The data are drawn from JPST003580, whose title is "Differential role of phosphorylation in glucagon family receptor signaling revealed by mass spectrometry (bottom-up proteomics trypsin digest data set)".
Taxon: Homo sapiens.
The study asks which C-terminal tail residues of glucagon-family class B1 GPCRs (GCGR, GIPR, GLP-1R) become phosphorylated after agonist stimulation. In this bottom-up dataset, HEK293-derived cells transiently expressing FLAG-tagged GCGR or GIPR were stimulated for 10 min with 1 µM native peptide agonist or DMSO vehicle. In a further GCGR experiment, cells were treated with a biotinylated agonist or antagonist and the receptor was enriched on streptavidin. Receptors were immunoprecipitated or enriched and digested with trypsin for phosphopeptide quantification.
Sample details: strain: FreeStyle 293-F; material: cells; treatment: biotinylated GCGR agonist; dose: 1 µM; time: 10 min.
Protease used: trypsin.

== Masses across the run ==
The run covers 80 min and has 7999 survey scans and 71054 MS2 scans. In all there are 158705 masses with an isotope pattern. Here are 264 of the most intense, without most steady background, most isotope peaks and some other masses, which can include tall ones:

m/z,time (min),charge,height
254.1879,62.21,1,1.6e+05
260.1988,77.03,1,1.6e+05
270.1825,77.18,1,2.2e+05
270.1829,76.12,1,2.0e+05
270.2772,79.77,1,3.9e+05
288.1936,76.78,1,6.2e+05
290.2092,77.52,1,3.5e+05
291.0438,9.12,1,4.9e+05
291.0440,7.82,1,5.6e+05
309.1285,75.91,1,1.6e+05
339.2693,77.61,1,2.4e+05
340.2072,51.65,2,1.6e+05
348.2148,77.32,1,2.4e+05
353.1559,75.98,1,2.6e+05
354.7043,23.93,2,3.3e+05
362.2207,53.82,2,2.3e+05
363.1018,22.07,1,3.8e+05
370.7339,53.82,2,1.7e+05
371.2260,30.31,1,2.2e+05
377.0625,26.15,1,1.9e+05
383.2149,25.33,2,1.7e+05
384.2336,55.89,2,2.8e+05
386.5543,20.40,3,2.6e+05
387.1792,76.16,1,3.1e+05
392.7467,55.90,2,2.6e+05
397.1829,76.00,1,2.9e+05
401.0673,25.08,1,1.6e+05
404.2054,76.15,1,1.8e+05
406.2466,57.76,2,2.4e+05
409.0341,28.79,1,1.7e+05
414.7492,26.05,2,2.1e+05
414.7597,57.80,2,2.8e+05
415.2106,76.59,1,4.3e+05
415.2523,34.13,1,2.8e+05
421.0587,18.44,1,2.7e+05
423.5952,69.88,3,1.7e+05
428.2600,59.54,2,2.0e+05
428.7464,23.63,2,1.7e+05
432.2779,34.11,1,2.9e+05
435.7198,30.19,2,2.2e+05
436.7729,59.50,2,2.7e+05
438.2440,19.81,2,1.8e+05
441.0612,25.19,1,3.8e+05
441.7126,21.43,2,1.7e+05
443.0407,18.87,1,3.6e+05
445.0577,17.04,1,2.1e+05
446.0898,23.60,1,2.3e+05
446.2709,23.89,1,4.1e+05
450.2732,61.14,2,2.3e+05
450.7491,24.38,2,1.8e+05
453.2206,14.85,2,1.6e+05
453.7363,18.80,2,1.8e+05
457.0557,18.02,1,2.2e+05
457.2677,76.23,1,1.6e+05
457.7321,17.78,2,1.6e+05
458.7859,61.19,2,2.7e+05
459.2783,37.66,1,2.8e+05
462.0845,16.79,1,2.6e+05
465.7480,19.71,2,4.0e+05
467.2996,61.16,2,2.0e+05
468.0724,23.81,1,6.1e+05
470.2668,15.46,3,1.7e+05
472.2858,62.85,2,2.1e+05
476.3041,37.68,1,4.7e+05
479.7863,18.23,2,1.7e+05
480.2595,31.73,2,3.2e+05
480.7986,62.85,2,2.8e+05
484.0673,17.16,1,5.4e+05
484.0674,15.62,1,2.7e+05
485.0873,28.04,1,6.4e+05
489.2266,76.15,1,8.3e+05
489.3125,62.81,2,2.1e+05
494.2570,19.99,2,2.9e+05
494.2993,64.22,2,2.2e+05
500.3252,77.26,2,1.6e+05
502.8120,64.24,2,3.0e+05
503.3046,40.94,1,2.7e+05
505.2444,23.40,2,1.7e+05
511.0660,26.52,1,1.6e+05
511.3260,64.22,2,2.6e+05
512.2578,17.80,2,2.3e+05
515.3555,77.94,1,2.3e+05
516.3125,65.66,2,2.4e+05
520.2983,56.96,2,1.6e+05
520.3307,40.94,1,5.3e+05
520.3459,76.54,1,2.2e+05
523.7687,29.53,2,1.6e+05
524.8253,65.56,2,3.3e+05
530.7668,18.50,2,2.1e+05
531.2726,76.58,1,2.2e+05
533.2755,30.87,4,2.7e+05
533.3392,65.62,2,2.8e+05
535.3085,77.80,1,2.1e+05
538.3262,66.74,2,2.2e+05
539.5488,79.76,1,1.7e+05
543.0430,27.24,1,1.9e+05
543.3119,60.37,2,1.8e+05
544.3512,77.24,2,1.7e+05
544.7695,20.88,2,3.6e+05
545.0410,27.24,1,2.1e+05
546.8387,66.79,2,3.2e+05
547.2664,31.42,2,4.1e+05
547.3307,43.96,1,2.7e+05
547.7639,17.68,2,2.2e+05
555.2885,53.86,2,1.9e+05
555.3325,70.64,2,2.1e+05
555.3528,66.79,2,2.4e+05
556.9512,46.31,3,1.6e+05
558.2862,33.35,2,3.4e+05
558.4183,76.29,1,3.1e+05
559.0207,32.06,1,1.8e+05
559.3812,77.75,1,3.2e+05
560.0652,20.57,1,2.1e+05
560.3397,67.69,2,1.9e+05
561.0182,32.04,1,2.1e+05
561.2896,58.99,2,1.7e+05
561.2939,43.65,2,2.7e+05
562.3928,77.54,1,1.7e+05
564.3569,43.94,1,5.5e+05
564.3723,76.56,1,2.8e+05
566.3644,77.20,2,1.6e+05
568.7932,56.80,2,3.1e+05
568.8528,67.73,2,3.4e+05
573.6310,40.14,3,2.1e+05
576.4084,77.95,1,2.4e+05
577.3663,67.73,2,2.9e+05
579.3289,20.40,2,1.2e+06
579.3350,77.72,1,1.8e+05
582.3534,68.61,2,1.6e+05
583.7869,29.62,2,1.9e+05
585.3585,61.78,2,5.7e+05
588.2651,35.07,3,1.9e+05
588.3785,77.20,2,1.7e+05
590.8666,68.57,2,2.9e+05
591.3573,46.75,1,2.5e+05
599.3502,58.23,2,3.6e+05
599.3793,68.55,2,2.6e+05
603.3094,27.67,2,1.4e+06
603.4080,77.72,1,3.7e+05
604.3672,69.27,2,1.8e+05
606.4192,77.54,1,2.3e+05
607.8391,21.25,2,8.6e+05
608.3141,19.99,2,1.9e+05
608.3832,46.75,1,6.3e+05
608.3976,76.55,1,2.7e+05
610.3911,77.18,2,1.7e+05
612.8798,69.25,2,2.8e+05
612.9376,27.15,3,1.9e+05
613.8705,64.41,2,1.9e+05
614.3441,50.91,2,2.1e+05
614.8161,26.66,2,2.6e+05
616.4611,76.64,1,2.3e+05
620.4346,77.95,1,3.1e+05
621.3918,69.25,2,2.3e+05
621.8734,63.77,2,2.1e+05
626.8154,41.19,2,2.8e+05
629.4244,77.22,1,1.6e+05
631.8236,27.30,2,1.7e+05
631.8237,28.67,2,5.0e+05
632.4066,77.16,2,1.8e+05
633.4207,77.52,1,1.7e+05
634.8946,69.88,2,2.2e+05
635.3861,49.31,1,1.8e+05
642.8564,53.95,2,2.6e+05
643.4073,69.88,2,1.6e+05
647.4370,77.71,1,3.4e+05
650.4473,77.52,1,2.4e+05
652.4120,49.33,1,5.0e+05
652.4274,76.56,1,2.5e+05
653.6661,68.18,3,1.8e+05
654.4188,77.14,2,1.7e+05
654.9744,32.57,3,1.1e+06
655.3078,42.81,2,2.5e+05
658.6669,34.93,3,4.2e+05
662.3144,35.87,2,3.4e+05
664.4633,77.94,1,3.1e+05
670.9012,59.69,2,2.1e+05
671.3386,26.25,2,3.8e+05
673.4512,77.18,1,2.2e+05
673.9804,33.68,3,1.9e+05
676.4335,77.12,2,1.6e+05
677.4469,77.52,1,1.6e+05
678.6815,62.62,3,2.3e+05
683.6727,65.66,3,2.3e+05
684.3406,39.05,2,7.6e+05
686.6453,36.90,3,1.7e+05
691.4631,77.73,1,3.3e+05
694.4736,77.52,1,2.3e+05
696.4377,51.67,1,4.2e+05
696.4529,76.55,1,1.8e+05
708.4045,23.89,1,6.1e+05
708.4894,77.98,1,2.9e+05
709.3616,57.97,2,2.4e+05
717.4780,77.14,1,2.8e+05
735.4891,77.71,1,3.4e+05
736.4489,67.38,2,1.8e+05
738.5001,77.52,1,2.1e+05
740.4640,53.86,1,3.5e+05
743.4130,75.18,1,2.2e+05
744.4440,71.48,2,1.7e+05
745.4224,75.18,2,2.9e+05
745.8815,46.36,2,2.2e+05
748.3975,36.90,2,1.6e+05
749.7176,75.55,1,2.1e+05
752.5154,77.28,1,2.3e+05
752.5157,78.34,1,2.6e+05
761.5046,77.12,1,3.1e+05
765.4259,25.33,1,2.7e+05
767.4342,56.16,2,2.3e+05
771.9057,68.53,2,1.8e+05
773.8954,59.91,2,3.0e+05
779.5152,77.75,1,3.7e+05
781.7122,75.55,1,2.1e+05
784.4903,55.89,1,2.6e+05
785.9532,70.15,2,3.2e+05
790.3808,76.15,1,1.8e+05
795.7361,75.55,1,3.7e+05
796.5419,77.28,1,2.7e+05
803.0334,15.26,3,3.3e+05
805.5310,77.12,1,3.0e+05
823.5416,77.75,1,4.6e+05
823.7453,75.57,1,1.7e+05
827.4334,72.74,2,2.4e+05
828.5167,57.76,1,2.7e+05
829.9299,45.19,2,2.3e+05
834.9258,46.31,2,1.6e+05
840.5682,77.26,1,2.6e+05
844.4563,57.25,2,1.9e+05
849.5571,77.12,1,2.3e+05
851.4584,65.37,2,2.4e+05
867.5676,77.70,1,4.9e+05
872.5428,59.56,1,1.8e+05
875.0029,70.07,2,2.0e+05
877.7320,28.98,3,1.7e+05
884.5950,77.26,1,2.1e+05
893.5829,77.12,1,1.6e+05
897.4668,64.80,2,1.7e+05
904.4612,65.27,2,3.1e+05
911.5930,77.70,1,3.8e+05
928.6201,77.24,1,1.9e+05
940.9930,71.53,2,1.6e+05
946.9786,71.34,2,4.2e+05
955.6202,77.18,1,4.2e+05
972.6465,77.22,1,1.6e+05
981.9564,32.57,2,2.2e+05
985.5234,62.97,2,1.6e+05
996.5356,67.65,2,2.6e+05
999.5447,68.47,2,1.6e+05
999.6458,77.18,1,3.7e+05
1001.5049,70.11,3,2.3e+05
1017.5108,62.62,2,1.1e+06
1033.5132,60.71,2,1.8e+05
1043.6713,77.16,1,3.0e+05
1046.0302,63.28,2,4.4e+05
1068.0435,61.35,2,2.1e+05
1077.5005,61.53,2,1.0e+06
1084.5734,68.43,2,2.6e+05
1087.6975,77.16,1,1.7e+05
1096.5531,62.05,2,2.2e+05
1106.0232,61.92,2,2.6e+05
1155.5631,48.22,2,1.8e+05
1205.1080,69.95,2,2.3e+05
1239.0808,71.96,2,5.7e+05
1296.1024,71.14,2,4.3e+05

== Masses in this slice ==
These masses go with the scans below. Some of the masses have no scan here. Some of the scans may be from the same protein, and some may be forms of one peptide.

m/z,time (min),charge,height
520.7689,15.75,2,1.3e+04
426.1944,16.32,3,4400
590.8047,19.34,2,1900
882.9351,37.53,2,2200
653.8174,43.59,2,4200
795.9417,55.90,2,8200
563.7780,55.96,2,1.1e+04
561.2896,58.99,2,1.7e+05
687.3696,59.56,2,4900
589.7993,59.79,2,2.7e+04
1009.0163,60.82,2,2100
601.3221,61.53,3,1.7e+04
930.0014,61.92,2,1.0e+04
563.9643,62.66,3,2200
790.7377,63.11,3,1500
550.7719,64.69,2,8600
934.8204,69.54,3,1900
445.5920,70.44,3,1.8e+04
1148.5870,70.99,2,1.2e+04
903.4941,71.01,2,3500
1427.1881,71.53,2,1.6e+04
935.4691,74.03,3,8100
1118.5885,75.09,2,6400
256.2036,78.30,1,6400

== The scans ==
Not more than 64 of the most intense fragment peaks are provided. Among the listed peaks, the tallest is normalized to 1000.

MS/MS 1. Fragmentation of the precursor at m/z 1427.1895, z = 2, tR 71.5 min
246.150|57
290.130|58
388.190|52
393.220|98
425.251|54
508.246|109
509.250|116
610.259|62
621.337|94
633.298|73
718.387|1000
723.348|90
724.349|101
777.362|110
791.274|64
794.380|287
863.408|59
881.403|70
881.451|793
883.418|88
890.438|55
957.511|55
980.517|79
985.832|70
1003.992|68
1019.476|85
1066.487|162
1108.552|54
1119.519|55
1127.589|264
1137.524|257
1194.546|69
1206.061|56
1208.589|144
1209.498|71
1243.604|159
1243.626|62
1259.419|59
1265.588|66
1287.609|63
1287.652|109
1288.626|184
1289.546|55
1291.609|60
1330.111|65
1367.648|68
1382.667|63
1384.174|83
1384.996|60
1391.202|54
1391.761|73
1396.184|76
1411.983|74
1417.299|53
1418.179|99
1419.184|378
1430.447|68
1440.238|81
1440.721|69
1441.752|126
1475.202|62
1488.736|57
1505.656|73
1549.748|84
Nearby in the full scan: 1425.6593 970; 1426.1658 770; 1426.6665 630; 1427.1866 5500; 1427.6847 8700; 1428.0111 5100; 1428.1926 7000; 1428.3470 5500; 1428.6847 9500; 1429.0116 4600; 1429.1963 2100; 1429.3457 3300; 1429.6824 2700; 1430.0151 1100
Best match: [Carbamidomethyl]-YFAGNLASGGAAGATSLC[Carbamidomethyl]FVYPLDFAR (0.70)
Peak assignments:
718.39	y6
881.45	y7
794.38	b7
1127.59	y9
1137.52	b12
1066.49	b11
1243.60	y25(2+)
777.36	b7-NH3
508.25	y4
1418.18	parent-H2O(2+)
393.22	y3
621.34	y5
723.35	b6
1549.75	b17-NH3
980.52	y8
881.40	b8
1194.55	b13
1265.59	b14
1287.61	y10
1382.67	y11-H2O
610.26	b5
863.41	b8-H2O
1119.52	b12-H2O

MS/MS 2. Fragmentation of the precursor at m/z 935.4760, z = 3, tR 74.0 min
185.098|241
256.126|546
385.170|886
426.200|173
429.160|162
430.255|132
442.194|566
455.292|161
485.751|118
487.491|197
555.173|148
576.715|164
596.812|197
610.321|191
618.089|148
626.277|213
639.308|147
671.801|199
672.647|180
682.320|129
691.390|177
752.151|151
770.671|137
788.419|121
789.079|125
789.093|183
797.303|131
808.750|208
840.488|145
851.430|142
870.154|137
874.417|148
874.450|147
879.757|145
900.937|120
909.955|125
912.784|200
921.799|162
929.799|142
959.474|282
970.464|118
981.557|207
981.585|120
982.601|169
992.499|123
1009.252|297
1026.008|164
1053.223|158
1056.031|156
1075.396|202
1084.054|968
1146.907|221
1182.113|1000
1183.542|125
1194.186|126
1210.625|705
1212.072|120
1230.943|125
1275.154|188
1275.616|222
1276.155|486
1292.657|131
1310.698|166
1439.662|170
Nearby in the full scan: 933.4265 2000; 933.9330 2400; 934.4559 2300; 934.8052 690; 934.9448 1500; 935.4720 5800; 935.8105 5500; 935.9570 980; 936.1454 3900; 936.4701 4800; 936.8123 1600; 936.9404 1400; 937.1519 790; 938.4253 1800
Best match: [Acetyl]-AAAEGPVGDGELWQTWLPNHVVFLR (0.90)
Peak assignments:
1182.11	y20(2+)
1084.05	y18(2+)
385.17	b4
1210.63	y21(2+)
442.19	b5
256.13	b3
981.56	y8
1275.15	y22(2+)
691.39	y11(2+)
426.20	int(PVGDG)
929.80	parent-NH3(3+)

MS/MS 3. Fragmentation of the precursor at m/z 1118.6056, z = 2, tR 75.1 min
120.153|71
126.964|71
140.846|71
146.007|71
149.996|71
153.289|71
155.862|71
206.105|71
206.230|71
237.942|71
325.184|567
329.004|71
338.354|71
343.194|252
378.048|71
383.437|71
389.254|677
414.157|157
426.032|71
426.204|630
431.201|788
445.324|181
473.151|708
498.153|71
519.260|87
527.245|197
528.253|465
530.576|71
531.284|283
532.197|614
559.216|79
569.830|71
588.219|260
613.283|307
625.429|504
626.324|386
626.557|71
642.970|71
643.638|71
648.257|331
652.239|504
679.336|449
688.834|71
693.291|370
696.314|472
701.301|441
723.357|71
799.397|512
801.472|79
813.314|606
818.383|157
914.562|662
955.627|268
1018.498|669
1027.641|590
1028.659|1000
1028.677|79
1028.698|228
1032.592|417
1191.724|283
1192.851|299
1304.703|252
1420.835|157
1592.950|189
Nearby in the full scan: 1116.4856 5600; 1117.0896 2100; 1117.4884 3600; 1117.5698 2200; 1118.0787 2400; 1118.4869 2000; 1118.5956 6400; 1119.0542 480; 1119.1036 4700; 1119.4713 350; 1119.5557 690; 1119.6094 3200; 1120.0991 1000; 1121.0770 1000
Best match: NTSELVSSEVYLLSALAALQK (0.60)
Peak assignments:
914.56	y9
1027.64	y10
626.32	b6-H2O
527.25	b5-H2O
414.16	b4-H2O
818.38	b8
801.47	y8

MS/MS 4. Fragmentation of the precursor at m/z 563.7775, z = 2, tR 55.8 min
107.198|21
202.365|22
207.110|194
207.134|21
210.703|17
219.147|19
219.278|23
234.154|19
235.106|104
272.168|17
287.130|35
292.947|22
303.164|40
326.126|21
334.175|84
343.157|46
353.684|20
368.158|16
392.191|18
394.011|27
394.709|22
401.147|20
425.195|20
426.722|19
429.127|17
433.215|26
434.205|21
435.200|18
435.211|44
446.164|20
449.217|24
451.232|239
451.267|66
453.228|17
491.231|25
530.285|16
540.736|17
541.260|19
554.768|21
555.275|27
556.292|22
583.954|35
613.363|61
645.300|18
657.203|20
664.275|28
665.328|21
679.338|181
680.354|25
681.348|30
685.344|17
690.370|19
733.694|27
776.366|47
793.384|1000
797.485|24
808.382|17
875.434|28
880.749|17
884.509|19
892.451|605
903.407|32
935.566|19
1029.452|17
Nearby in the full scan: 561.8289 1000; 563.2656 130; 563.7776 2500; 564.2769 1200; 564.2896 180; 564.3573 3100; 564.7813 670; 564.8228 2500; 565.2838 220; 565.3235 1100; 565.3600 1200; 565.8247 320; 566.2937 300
Best match: none found

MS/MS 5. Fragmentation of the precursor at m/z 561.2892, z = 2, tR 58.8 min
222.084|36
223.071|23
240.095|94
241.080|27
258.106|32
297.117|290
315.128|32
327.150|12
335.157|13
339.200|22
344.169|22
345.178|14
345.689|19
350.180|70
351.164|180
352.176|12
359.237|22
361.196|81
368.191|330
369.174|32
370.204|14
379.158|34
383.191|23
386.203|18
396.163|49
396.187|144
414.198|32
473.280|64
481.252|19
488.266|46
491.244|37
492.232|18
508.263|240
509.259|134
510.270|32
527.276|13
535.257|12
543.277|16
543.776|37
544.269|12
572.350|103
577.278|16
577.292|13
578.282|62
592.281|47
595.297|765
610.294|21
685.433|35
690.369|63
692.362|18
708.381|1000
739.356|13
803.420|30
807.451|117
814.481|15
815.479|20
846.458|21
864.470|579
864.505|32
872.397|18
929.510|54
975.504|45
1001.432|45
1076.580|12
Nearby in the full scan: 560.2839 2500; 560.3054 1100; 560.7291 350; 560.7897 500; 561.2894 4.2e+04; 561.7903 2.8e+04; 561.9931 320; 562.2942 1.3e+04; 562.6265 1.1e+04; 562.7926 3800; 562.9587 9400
Best match: EQGVLSFWR (0.99)
Peak assignments:
708.38	y5
595.30	y4
864.47	y7
297.12	b3-H2O
508.26	y3
396.19	b4-H2O
807.45	y6
240.10	b2-H2O
361.20	y2
690.37	y5-H2O
975.50	y8-NH3
491.24	y3-NH3
258.11	b2
315.13	b3
414.20	b4
241.08	b2-NH3
344.17	y2-NH3
846.46	y7-H2O
345.69	y5-H2O(2+)
386.20	a4
577.29	y4-H2O
527.28	b5

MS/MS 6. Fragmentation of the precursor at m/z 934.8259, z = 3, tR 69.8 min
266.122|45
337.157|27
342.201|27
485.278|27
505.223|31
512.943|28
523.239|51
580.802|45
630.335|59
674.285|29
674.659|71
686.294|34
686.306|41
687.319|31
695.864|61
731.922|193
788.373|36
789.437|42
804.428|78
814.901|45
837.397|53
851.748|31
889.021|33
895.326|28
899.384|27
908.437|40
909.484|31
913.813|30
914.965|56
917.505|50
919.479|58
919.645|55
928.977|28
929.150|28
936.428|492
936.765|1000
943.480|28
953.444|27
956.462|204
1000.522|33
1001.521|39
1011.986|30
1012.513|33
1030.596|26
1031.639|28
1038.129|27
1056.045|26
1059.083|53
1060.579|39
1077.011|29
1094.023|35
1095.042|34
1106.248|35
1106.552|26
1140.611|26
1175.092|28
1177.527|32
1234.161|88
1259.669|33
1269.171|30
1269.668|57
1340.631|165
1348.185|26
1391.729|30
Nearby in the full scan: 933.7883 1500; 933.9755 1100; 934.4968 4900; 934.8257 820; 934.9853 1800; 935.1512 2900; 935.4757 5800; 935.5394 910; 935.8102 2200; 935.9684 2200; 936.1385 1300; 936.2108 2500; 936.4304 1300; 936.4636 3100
Best match: [Carbamidomethyl]-HAAWYPSEILDPHVVLLTSDNVIR (0.30); or H[Carbamidomethyl]AAWYPSEILDPHVVLLTSDNVIR (0.10)
The fragments leave the site open.
Peak assignments, taking the likeliest candidate:
731.92	y13(2+)
1340.63	b11
804.43	y7
1269.67	y22(2+) iso1
837.40	b14(2+)
1059.08	y19(2+)
523.24	b4
917.51	y8
266.12	b2
789.44	y14(2+)
686.31	b5
505.22	b4-H2O
1269.17	y22(2+)
929.15	parent-NH3(3+)
943.48	b16(2+)
337.16	b3
342.20	int(ILD)
1030.60	y9
1140.61	y20(2+)

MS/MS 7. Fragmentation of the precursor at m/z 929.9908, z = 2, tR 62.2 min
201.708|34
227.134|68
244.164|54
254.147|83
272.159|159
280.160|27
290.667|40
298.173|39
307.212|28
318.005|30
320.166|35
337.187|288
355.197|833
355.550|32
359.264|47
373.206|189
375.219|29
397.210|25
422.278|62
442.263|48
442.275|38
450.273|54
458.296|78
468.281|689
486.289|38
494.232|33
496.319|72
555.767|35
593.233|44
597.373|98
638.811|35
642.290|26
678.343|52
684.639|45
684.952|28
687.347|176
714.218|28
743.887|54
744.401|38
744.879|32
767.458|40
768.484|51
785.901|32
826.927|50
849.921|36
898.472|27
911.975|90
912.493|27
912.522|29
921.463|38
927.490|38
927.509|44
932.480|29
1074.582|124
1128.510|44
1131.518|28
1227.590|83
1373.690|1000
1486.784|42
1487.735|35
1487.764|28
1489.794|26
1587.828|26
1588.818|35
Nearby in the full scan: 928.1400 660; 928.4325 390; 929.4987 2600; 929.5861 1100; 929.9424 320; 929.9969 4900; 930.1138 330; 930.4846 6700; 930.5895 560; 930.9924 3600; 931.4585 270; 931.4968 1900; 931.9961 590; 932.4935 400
Best match: [Carbamidomethyl]-LTTLPSDFC[Carbamidomethyl]GLTHLVK (0.75)
Peak assignments:
1373.69	y12
355.20	b3-H2O
468.28	b4-H2O
373.21	b3
687.35	y12(2+)
272.16	b2
1074.58	y9
597.37	y5
254.15	b2-H2O
458.30	a4
496.32	y4
244.16	a2
743.89	y13(2+)
678.34	y12-H2O(2+)
359.26	y3
927.51	y8
1486.78	y13
298.17	int(LPS)
486.29	b4
921.46	parent-NH3(2+)
638.81	y11(2+)
1588.82	y14 iso1
785.90	y14-NH3(2+)
932.48	b8
1131.52	b10-H2O
1587.83	y14

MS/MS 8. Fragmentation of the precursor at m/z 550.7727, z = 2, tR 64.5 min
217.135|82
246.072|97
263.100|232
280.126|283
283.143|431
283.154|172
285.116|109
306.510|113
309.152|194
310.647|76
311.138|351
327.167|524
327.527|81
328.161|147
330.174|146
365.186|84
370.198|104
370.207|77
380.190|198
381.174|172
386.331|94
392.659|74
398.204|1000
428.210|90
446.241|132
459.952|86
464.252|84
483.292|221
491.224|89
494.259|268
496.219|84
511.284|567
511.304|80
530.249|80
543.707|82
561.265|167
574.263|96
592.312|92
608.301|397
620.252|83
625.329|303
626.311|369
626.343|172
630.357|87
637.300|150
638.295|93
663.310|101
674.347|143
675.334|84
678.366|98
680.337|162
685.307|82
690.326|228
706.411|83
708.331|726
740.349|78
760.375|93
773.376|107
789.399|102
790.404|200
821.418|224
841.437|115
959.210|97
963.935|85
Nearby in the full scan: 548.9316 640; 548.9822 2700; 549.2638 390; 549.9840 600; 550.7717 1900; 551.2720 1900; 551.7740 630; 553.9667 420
Best match: YFPTQALNF (0.98)
Peak assignments:
398.20	int(PTQA)
708.33	b6
511.28	int(PTQAL)
327.17	int(PTQ)
283.14	a2
311.14	b2
625.33	int(PTQALN)
280.13	y2
263.10	y2-NH3
690.33	b6-H2O
821.42	b7
790.40	y7
380.19	a3
680.34	a6
637.30	b5
446.24	y4-H2O
773.38	y7-NH3
592.31	y5
491.22	b4-H2O
464.25	y4
675.33	y6-H2O

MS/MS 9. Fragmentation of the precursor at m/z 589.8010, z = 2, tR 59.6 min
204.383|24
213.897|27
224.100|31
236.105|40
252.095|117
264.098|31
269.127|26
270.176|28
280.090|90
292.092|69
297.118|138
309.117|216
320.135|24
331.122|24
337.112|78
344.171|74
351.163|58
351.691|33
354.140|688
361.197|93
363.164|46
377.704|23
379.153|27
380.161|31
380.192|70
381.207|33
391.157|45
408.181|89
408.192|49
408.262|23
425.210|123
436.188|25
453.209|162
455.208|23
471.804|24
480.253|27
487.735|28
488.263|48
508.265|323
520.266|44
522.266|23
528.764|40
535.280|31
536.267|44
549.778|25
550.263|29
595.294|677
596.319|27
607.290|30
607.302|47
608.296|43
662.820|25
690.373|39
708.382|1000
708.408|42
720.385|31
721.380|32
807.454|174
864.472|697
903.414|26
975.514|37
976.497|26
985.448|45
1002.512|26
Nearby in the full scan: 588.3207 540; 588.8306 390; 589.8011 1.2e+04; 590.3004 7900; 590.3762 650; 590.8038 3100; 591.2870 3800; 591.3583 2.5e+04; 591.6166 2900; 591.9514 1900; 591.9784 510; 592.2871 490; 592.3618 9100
Best match: E[Carbamidomethyl]QGVLSFWR (0.30); or [Carbamidomethyl]-EQGVLSFWR (0.30)
The fragments leave the site open.
Peak assignments, taking the likeliest candidate:
708.38	y5
864.47	y7
354.14	b3-H2O
595.29	y4
508.27	y3
807.45	y6
453.21	b4-H2O
297.12	b2-H2O
361.20	y2
344.17	y2-NH3
690.37	y5-H2O

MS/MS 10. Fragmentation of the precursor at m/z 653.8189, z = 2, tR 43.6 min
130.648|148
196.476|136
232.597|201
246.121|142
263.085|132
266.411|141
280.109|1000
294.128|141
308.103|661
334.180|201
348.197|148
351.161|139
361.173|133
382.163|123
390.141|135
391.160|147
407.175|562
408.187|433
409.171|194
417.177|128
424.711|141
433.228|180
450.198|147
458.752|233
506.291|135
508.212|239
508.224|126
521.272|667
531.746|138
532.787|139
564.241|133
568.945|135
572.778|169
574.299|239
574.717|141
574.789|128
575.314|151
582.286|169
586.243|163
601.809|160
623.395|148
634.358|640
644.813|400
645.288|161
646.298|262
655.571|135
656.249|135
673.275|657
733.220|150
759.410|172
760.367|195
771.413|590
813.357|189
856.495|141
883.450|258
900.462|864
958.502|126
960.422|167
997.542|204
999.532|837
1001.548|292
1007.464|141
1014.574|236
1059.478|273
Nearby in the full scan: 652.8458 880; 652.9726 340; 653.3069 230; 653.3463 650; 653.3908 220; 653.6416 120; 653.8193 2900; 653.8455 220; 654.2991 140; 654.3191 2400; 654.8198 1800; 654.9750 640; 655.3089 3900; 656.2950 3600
Best match: C[Carbamidomethyl]FVEHILC[Carbamidomethyl]TK (0.99)
Peak assignments:
280.11	a2
900.46	y7
999.53	y8
521.27	y4
308.10	b2
673.28	b5
634.36	y5
771.41	y6
407.18	b3
408.19	y3
644.81	parent-H2O(2+)
1059.48	b8
883.45	y7-NH3
391.16	y3-NH3

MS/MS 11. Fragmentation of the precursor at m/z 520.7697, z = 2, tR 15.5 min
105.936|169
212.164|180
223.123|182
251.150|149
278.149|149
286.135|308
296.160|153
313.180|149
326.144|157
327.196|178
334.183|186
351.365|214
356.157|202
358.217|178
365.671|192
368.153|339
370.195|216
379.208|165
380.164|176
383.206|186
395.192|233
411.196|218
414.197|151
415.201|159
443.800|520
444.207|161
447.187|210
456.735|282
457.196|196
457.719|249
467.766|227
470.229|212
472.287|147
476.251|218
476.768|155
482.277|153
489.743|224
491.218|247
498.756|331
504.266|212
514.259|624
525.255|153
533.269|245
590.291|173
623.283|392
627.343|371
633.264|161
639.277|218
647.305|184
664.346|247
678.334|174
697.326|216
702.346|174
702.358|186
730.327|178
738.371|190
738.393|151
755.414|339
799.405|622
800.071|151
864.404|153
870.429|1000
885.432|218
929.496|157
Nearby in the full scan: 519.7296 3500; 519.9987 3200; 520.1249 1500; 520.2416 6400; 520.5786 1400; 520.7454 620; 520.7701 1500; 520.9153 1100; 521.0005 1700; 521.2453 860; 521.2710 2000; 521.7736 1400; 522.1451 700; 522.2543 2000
Best match: [Carbamidomethyl]-LDQIHETK (0.85)
Peak assignments:
870.43	y7
514.26	y4
627.34	y5
368.15	int(HET)
286.14	b2
738.37	y6-NH3
379.21	int(QIH)
414.20	b3

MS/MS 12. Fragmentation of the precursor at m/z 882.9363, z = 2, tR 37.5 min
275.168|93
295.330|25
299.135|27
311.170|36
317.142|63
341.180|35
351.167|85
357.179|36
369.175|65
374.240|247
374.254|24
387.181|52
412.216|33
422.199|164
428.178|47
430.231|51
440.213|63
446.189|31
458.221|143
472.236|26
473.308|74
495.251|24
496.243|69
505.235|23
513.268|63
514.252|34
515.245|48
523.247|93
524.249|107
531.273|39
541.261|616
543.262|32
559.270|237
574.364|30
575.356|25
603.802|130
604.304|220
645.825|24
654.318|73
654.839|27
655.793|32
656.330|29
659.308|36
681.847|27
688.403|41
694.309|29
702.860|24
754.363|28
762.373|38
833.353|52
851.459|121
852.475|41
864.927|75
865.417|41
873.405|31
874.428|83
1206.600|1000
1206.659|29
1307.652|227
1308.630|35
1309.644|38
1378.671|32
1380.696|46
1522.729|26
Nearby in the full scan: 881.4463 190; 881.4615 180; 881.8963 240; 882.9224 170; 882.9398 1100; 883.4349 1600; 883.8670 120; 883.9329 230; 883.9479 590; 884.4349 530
Best match: ELGSATPEEYNTVVQK (0.99)
Peak assignments:
1206.60	y10
541.26	b6-H2O
374.24	y3
559.27	b6
1307.65	y11
458.22	b5
603.80	y10(2+)
851.46	y7
275.17	y2
874.43	parent-NH3(2+)
473.31	y4
654.32	y11(2+)
369.18	b4-H2O
317.14	int(GSAT)
440.21	b5-H2O
387.18	b4
430.23	a5
688.40	y6
531.27	a6
357.18	int(SATP)
1378.67	y12
574.36	y5
656.33	b7
1522.73	y14
645.83	y11-NH3(2+)

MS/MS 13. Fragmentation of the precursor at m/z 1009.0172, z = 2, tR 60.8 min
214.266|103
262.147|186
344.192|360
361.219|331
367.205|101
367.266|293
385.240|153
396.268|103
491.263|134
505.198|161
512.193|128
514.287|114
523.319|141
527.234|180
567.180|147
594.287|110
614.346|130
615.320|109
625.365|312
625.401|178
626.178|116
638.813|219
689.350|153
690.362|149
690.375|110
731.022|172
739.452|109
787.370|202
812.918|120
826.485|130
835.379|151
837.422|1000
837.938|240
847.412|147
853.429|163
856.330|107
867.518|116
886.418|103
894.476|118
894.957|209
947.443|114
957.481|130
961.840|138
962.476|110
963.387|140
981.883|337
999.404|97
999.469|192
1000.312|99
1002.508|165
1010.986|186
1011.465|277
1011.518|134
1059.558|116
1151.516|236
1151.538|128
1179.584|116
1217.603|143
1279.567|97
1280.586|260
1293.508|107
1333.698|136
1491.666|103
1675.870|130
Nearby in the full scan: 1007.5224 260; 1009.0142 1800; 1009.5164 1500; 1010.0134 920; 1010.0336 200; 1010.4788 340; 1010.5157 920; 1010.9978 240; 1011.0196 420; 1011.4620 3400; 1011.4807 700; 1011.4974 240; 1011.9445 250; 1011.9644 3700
Best match: MVIPALIQSDSGDSIEVSR (0.90)
Peak assignments:
837.42	y16(2+)
344.19	y3-NH3
361.22	y3
625.37	b6
1151.52	y11
262.15	y2
523.32	int(PALIQ)
690.38	y6
1279.57	y12

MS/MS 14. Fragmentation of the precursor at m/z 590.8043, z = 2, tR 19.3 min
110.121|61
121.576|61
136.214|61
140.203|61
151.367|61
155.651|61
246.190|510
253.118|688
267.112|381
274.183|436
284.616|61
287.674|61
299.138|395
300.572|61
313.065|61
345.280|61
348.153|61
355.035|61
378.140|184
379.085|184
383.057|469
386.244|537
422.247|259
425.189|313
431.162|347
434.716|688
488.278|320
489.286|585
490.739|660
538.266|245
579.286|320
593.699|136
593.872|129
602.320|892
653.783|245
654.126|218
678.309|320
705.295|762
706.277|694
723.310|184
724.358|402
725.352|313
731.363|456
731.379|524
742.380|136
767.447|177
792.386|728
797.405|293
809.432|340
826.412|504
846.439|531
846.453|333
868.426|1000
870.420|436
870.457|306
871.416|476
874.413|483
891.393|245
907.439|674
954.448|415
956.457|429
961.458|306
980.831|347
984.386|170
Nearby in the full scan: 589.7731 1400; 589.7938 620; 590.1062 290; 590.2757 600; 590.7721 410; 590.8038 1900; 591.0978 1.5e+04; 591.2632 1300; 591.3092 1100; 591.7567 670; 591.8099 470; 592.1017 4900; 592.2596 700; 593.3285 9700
Best match: AIQHENVDVR (0.99)
Peak assignments:
868.43	y7
602.32	y5
792.39	b7
434.72	y7(2+)
907.44	b8
731.36	y6
274.18	y2
488.28	y4
579.29	b5

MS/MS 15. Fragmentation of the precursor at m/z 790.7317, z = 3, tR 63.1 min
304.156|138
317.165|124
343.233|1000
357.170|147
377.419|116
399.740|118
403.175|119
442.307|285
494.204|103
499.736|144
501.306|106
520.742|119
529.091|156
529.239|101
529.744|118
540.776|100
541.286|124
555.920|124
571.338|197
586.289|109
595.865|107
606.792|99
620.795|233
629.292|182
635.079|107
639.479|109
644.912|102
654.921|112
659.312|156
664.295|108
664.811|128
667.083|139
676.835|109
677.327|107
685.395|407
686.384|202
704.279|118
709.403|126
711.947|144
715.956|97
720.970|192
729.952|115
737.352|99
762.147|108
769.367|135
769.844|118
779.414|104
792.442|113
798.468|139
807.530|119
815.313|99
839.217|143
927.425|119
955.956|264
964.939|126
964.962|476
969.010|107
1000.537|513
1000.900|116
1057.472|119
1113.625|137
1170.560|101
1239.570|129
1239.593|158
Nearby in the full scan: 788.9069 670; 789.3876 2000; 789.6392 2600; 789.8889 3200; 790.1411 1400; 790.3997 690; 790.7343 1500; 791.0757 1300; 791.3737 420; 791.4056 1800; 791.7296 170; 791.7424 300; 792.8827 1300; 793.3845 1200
Best match: [Carbamidomethyl]-DKLDGNELDLSLSDLNEVPVK (0.35); or D[Carbamidomethyl]KLDGNELDLSLSDLNEVPVK (0.10); or DKLD[Carbamidomethyl]GNELDLSLSDLNEVPVK (0.05)
The fragments leave the site open.
Peak assignments, taking the likeliest candidate:
343.23	y3
1000.54	y9
964.96	b17(2+)
685.40	y6
442.31	y4
955.96	b17-H2O(2+)
620.80	b11-NH3(2+)
571.34	y5
629.29	b11(2+)
1239.59	b11-H2O
798.47	y7
1113.63	y10
1057.47	b9
399.74	y7(2+)
529.74	b9(2+) iso1
586.29	b5
676.84	b12-H2O(2+)
677.33	b12-NH3(2+)
529.24	b9(2+)
1170.56	b10

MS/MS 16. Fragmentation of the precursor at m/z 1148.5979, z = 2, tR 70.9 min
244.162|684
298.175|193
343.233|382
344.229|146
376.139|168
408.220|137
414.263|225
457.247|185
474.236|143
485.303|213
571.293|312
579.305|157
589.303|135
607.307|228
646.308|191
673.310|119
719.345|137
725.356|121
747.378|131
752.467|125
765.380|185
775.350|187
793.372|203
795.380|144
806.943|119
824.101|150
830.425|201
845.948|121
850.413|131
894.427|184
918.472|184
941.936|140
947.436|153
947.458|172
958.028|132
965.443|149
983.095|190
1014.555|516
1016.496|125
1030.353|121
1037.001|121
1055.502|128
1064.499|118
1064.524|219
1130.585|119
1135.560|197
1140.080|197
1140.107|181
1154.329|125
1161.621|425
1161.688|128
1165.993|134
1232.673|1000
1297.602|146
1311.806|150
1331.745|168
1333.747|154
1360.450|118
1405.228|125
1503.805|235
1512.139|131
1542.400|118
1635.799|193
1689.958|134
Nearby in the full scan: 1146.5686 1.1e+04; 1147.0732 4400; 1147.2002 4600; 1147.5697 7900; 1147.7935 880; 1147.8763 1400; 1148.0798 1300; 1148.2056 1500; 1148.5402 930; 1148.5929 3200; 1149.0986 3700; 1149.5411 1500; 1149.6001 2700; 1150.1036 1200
Best match: AYTASLGETAVAFDFGPLAAVPK (0.99)
Peak assignments:
1232.67	y12
244.16	y2
1014.56	y10
1161.62	y11
343.23	y3
1503.81	y15
607.31	b6
414.26	y4
1064.52	b11
485.30	y5
793.37	b8
1135.56	b12
1140.08	parent-NH3(2+)
646.31	b7-H2O
775.35	b8-H2O
765.38	a8
894.43	b9
947.46	b10-H2O
1331.75	y13
965.44	b10
589.30	b6-H2O
752.47	y8

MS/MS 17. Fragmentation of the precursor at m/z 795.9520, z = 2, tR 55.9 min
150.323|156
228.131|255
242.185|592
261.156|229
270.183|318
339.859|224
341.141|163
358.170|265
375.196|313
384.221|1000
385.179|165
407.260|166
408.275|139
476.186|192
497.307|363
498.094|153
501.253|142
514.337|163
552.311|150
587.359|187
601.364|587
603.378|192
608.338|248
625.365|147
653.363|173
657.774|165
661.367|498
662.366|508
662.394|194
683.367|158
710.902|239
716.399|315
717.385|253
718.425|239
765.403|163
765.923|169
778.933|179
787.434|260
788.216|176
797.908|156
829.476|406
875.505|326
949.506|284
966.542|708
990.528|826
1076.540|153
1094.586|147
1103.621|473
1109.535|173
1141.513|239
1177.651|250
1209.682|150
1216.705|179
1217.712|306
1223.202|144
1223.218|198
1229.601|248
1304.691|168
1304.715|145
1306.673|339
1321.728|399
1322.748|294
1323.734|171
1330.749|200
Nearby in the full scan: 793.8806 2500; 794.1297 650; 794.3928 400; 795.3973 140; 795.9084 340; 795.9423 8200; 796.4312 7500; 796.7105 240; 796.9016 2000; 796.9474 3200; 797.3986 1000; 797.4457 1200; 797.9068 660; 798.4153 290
Best match: [Carbamidomethyl]-LVNLQHLDLLNNK (0.85)
Peak assignments:
384.22	b3
990.53	b8
966.54	y8
242.19	a2
601.36	y5
661.37	y11(2+)
1103.62	b9
829.48	y7
1321.73	y11
497.31	b4
875.51	b7
270.18	b2
716.40	y6
375.20	y3
949.51	y8-NH3
358.17	y3-NH3
787.43	parent-NH3(2+)
608.34	b5-NH3
710.90	y12(2+)
261.16	y2
1330.75	b11
1216.71	b10
1304.69	y11-NH3
552.31	b9(2+)
625.37	b5
1094.59	y9

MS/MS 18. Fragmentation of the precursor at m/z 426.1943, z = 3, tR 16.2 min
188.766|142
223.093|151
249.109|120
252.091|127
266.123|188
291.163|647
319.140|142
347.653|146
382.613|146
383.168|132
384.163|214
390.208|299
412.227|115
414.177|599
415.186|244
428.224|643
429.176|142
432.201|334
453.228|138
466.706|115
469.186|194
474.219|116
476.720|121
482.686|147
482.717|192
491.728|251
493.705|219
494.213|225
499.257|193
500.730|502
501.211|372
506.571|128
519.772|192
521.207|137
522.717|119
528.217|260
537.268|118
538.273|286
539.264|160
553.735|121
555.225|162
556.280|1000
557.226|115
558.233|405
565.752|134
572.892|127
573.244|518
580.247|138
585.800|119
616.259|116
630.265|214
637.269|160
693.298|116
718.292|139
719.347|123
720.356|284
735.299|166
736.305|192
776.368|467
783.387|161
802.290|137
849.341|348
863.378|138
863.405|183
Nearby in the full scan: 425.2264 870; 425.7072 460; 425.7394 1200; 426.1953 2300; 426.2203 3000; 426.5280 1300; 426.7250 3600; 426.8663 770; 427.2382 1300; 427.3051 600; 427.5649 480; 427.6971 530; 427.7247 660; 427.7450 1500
Best match: [Acetyl]-AYHSGYGAHGSK (0.99)
Peak assignments:
556.28	y6
291.16	y3
428.22	y4
414.18	b3
500.73	y10(2+)
776.37	y8
558.23	b5
501.21	b4
849.34	b8
432.20	y9(2+)
538.27	y6-H2O
491.73	y10-H2O(2+)
493.71	b9(2+)
499.26	y5
266.12	int(GAH)
863.41	y9
539.26	y6-NH3
719.35	y7

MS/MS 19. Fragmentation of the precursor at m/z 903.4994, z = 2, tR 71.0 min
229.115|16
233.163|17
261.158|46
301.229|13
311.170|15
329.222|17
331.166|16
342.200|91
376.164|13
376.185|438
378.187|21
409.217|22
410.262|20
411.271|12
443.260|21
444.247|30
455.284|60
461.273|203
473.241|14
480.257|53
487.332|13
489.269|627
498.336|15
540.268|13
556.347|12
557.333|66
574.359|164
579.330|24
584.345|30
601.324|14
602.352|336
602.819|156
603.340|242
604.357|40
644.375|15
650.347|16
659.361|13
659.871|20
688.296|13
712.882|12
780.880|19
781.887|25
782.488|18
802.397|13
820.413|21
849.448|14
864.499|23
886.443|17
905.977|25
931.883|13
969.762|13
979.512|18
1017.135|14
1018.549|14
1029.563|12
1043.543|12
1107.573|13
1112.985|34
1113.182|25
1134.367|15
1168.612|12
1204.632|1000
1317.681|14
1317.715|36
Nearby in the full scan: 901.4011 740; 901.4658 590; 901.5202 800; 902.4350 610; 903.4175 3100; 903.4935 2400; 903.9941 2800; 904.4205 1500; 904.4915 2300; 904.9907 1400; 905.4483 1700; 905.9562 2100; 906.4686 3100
Best match: FLDLIPQDTLAVASFR (0.99)
Peak assignments:
1204.63	y11
489.27	b4
376.19	b3
602.35	b5
461.27	a4
574.36	a5
602.82	y11(2+)
342.20	int(LDL)
455.28	int(LDLI)
480.26	y4
261.16	b2
1317.72	y12
584.35	b5-H2O
579.33	y5
864.50	y8
409.22	y3
979.51	y9
233.16	a2
650.35	y12-H2O(2+)
1107.57	y10
659.36	y12(2+)
1043.54	b9

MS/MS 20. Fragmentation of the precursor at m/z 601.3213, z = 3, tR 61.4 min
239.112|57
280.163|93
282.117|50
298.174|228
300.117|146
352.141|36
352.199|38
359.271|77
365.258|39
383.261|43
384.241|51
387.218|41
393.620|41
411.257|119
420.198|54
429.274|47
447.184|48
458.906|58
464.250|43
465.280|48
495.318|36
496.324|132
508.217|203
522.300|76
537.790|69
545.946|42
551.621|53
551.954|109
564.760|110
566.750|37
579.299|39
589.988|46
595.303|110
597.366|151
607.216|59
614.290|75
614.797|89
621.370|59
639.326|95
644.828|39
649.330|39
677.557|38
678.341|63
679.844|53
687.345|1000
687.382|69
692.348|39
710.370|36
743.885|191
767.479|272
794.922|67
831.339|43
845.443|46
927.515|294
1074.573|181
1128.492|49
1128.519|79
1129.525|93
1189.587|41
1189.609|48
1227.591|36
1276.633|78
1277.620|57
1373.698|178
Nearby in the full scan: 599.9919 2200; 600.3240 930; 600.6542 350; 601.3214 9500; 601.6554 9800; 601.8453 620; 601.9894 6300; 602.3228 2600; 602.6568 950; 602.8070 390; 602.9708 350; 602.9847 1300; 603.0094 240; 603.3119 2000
Best match: LTTLPSDFC[Carbamidomethyl]GLTHLVK (0.99)
Peak assignments:
687.35	y12(2+)
927.52	y8
767.48	y7
298.17	b3-H2O
743.89	y13(2+)
1074.57	y9
1373.70	y12
597.37	y5
300.12	int(PSD)
496.32	y4
411.26	b4-H2O
595.30	y10(2+)
1276.63	y11
359.27	y3
537.79	y9(2+)
678.34	y12-H2O(2+)
607.22	int(PSDFC[Carbamidomethyl])
239.11	int(TH)
384.24	y7(2+)
465.28	int(LTHL)
1189.61	y10
447.18	int(PSDF)
429.27	b4
464.25	y8(2+)
352.20	int(LTH)
710.37	b7-H2O

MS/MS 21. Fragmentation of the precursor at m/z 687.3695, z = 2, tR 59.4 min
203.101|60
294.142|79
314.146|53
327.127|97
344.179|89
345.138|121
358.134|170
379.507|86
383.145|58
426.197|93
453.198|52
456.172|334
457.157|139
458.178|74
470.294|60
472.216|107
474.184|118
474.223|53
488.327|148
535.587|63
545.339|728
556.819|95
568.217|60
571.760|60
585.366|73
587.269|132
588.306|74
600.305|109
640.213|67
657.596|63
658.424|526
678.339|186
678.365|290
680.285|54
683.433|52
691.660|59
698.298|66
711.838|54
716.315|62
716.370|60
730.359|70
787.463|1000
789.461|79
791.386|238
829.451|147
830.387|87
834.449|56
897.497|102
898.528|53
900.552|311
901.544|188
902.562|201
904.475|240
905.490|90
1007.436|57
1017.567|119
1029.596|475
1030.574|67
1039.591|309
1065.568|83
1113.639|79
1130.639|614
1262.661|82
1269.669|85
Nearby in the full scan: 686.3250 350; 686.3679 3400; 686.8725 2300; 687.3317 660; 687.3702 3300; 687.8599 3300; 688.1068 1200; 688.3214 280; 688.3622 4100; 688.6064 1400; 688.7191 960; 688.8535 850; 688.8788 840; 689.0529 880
Best match: NETEIELGSLLR (0.99)
Peak assignments:
787.46	y7
545.34	y5
1130.64	y10
658.42	y6
1029.60	y9
456.17	b4-H2O
900.55	y8
678.37	parent-H2O(2+)
488.33	y4
457.16	b4-NH3
587.27	b5
345.14	b3
474.18	b4
327.13	b3-H2O
556.82	y10-H2O(2+)
344.18	int(TEI)
698.30	b6-H2O
716.32	b6

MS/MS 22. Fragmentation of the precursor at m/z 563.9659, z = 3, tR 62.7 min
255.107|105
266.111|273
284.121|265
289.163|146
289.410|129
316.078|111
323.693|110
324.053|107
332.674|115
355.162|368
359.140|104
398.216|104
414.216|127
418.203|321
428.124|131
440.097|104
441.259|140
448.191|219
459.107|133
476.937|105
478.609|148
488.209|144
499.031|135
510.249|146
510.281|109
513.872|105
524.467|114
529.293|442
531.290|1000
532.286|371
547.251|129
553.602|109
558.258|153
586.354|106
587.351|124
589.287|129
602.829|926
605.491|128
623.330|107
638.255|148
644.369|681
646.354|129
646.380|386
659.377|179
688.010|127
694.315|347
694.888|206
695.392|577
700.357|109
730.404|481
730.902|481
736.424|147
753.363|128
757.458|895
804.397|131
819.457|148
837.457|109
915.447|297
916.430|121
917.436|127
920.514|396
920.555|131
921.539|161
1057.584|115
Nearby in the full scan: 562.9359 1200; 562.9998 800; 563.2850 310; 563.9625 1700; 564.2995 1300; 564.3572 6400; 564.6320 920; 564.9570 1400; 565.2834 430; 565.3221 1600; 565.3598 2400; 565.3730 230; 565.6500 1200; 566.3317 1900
Best match: ETAAIFHYLIIENR (0.99)
Peak assignments:
531.29	y4
602.83	y9(2+)
757.46	y6
644.37	y5
730.40	y12(2+)
730.90	y12(2+) iso1
529.29	y8(2+)
920.51	y7
355.16	b4-H2O
418.20	y3
915.45	b8-H2O
284.12	b3-H2O
694.89	y11(2+)
659.38	y10(2+)
289.16	y2
414.22	int(HYL)
1057.58	y8
398.22	int(IFH)

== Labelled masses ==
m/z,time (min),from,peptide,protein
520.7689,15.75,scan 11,[Carbamidomethyl]-LDQIHETK,RABL3
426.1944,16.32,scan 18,[Acetyl]-AYHSGYGAHGSK,YIF1A
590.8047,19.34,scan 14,AIQHENVDVR,ATR
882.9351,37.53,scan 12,ELGSATPEEYNTVVQK,ATR
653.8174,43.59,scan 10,C[Carbamidomethyl]FVEHILC[Carbamidomethyl]TK,NUP88
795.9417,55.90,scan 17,[Carbamidomethyl]-LVNLQHLDLLNNK,LRRC59
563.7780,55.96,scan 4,unknown,-
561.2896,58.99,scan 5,EQGVLSFWR,SLC25A5 (or a close relative)
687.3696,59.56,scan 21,NETEIELGSLLR,ATR
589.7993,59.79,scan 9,E[Carbamidomethyl]QGVLSFWR (only a guess),"SLC25A5 (or a close relative), if the peptide is right"
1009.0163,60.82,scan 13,MVIPALIQSDSGDSIEVSR,HEATR1
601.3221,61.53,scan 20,LTTLPSDFC[Carbamidomethyl]GLTHLVK,LRRC59
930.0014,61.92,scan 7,[Carbamidomethyl]-LTTLPSDFC[Carbamidomethyl]GLTHLVK (uncertain),"LRRC59, if the peptide is right"
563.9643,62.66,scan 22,ETAAIFHYLIIENR,ATR
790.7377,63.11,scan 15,[Carbamidomethyl]-DKLDGNELDLSLSDLNEVPVK (only a guess),"LRRC59, if the peptide is right"
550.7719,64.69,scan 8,YFPTQALNF,SLC25A5 (or a close relative)
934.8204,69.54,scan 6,[Carbamidomethyl]-HAAWYPSEILDPHVVLLTSDNVIR (only a guess),"NUP88, if the peptide is right"
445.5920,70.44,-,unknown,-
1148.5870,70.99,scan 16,AYTASLGETAVAFDFGPLAAVPK,NUP88
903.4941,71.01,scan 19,FLDLIPQDTLAVASFR,ATR
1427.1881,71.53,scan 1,[Carbamidomethyl]-YFAGNLASGGAAGATSLC[Carbamidomethyl]FVYPLDFAR (uncertain),"SLC25A5 (or a close relative), if the peptide is right"
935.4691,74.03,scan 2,[Acetyl]-AAAEGPVGDGELWQTWLPNHVVFLR,NUP88
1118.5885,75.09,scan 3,NTSELVSSEVYLLSALAALQK (uncertain),"HEATR1, if the peptide is right"
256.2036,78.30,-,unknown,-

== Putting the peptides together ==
- Scans 2, 10 and 16: 3 peptides of Nuclear pore complex protein Nup88 (NUP88, Q99567). These scans cover residues 2-26, 229-251 and 447-456 of its 741 residues. Scan 6 may belong here too.
- Scans 5 and 8: 2 peptides of ADP/ATP translocase 2 (SLC25A5, P05141). These scans cover residues 64-72 and 81-89 of its 298 residues. Each could also come from a close relative. Scans 1 and 9 may belong here too.
- Scans 12, 14, 19, 21 and 22: 5 peptides of Serine/threonine-protein kinase ATR (ATR, Q13535). These scans cover residues 17-32, 1058-1069, 1229-1242, 1291-1300 and 1632-1647 of its 2644 residues.
- Scans 17 and 20: 2 peptides of Leucine-rich repeat-containing protein 59 (LRRC59, Q96AG4). These scans cover residues 51-66 and 84-96 of its 307 residues. Scans 7 and 15 may belong here too.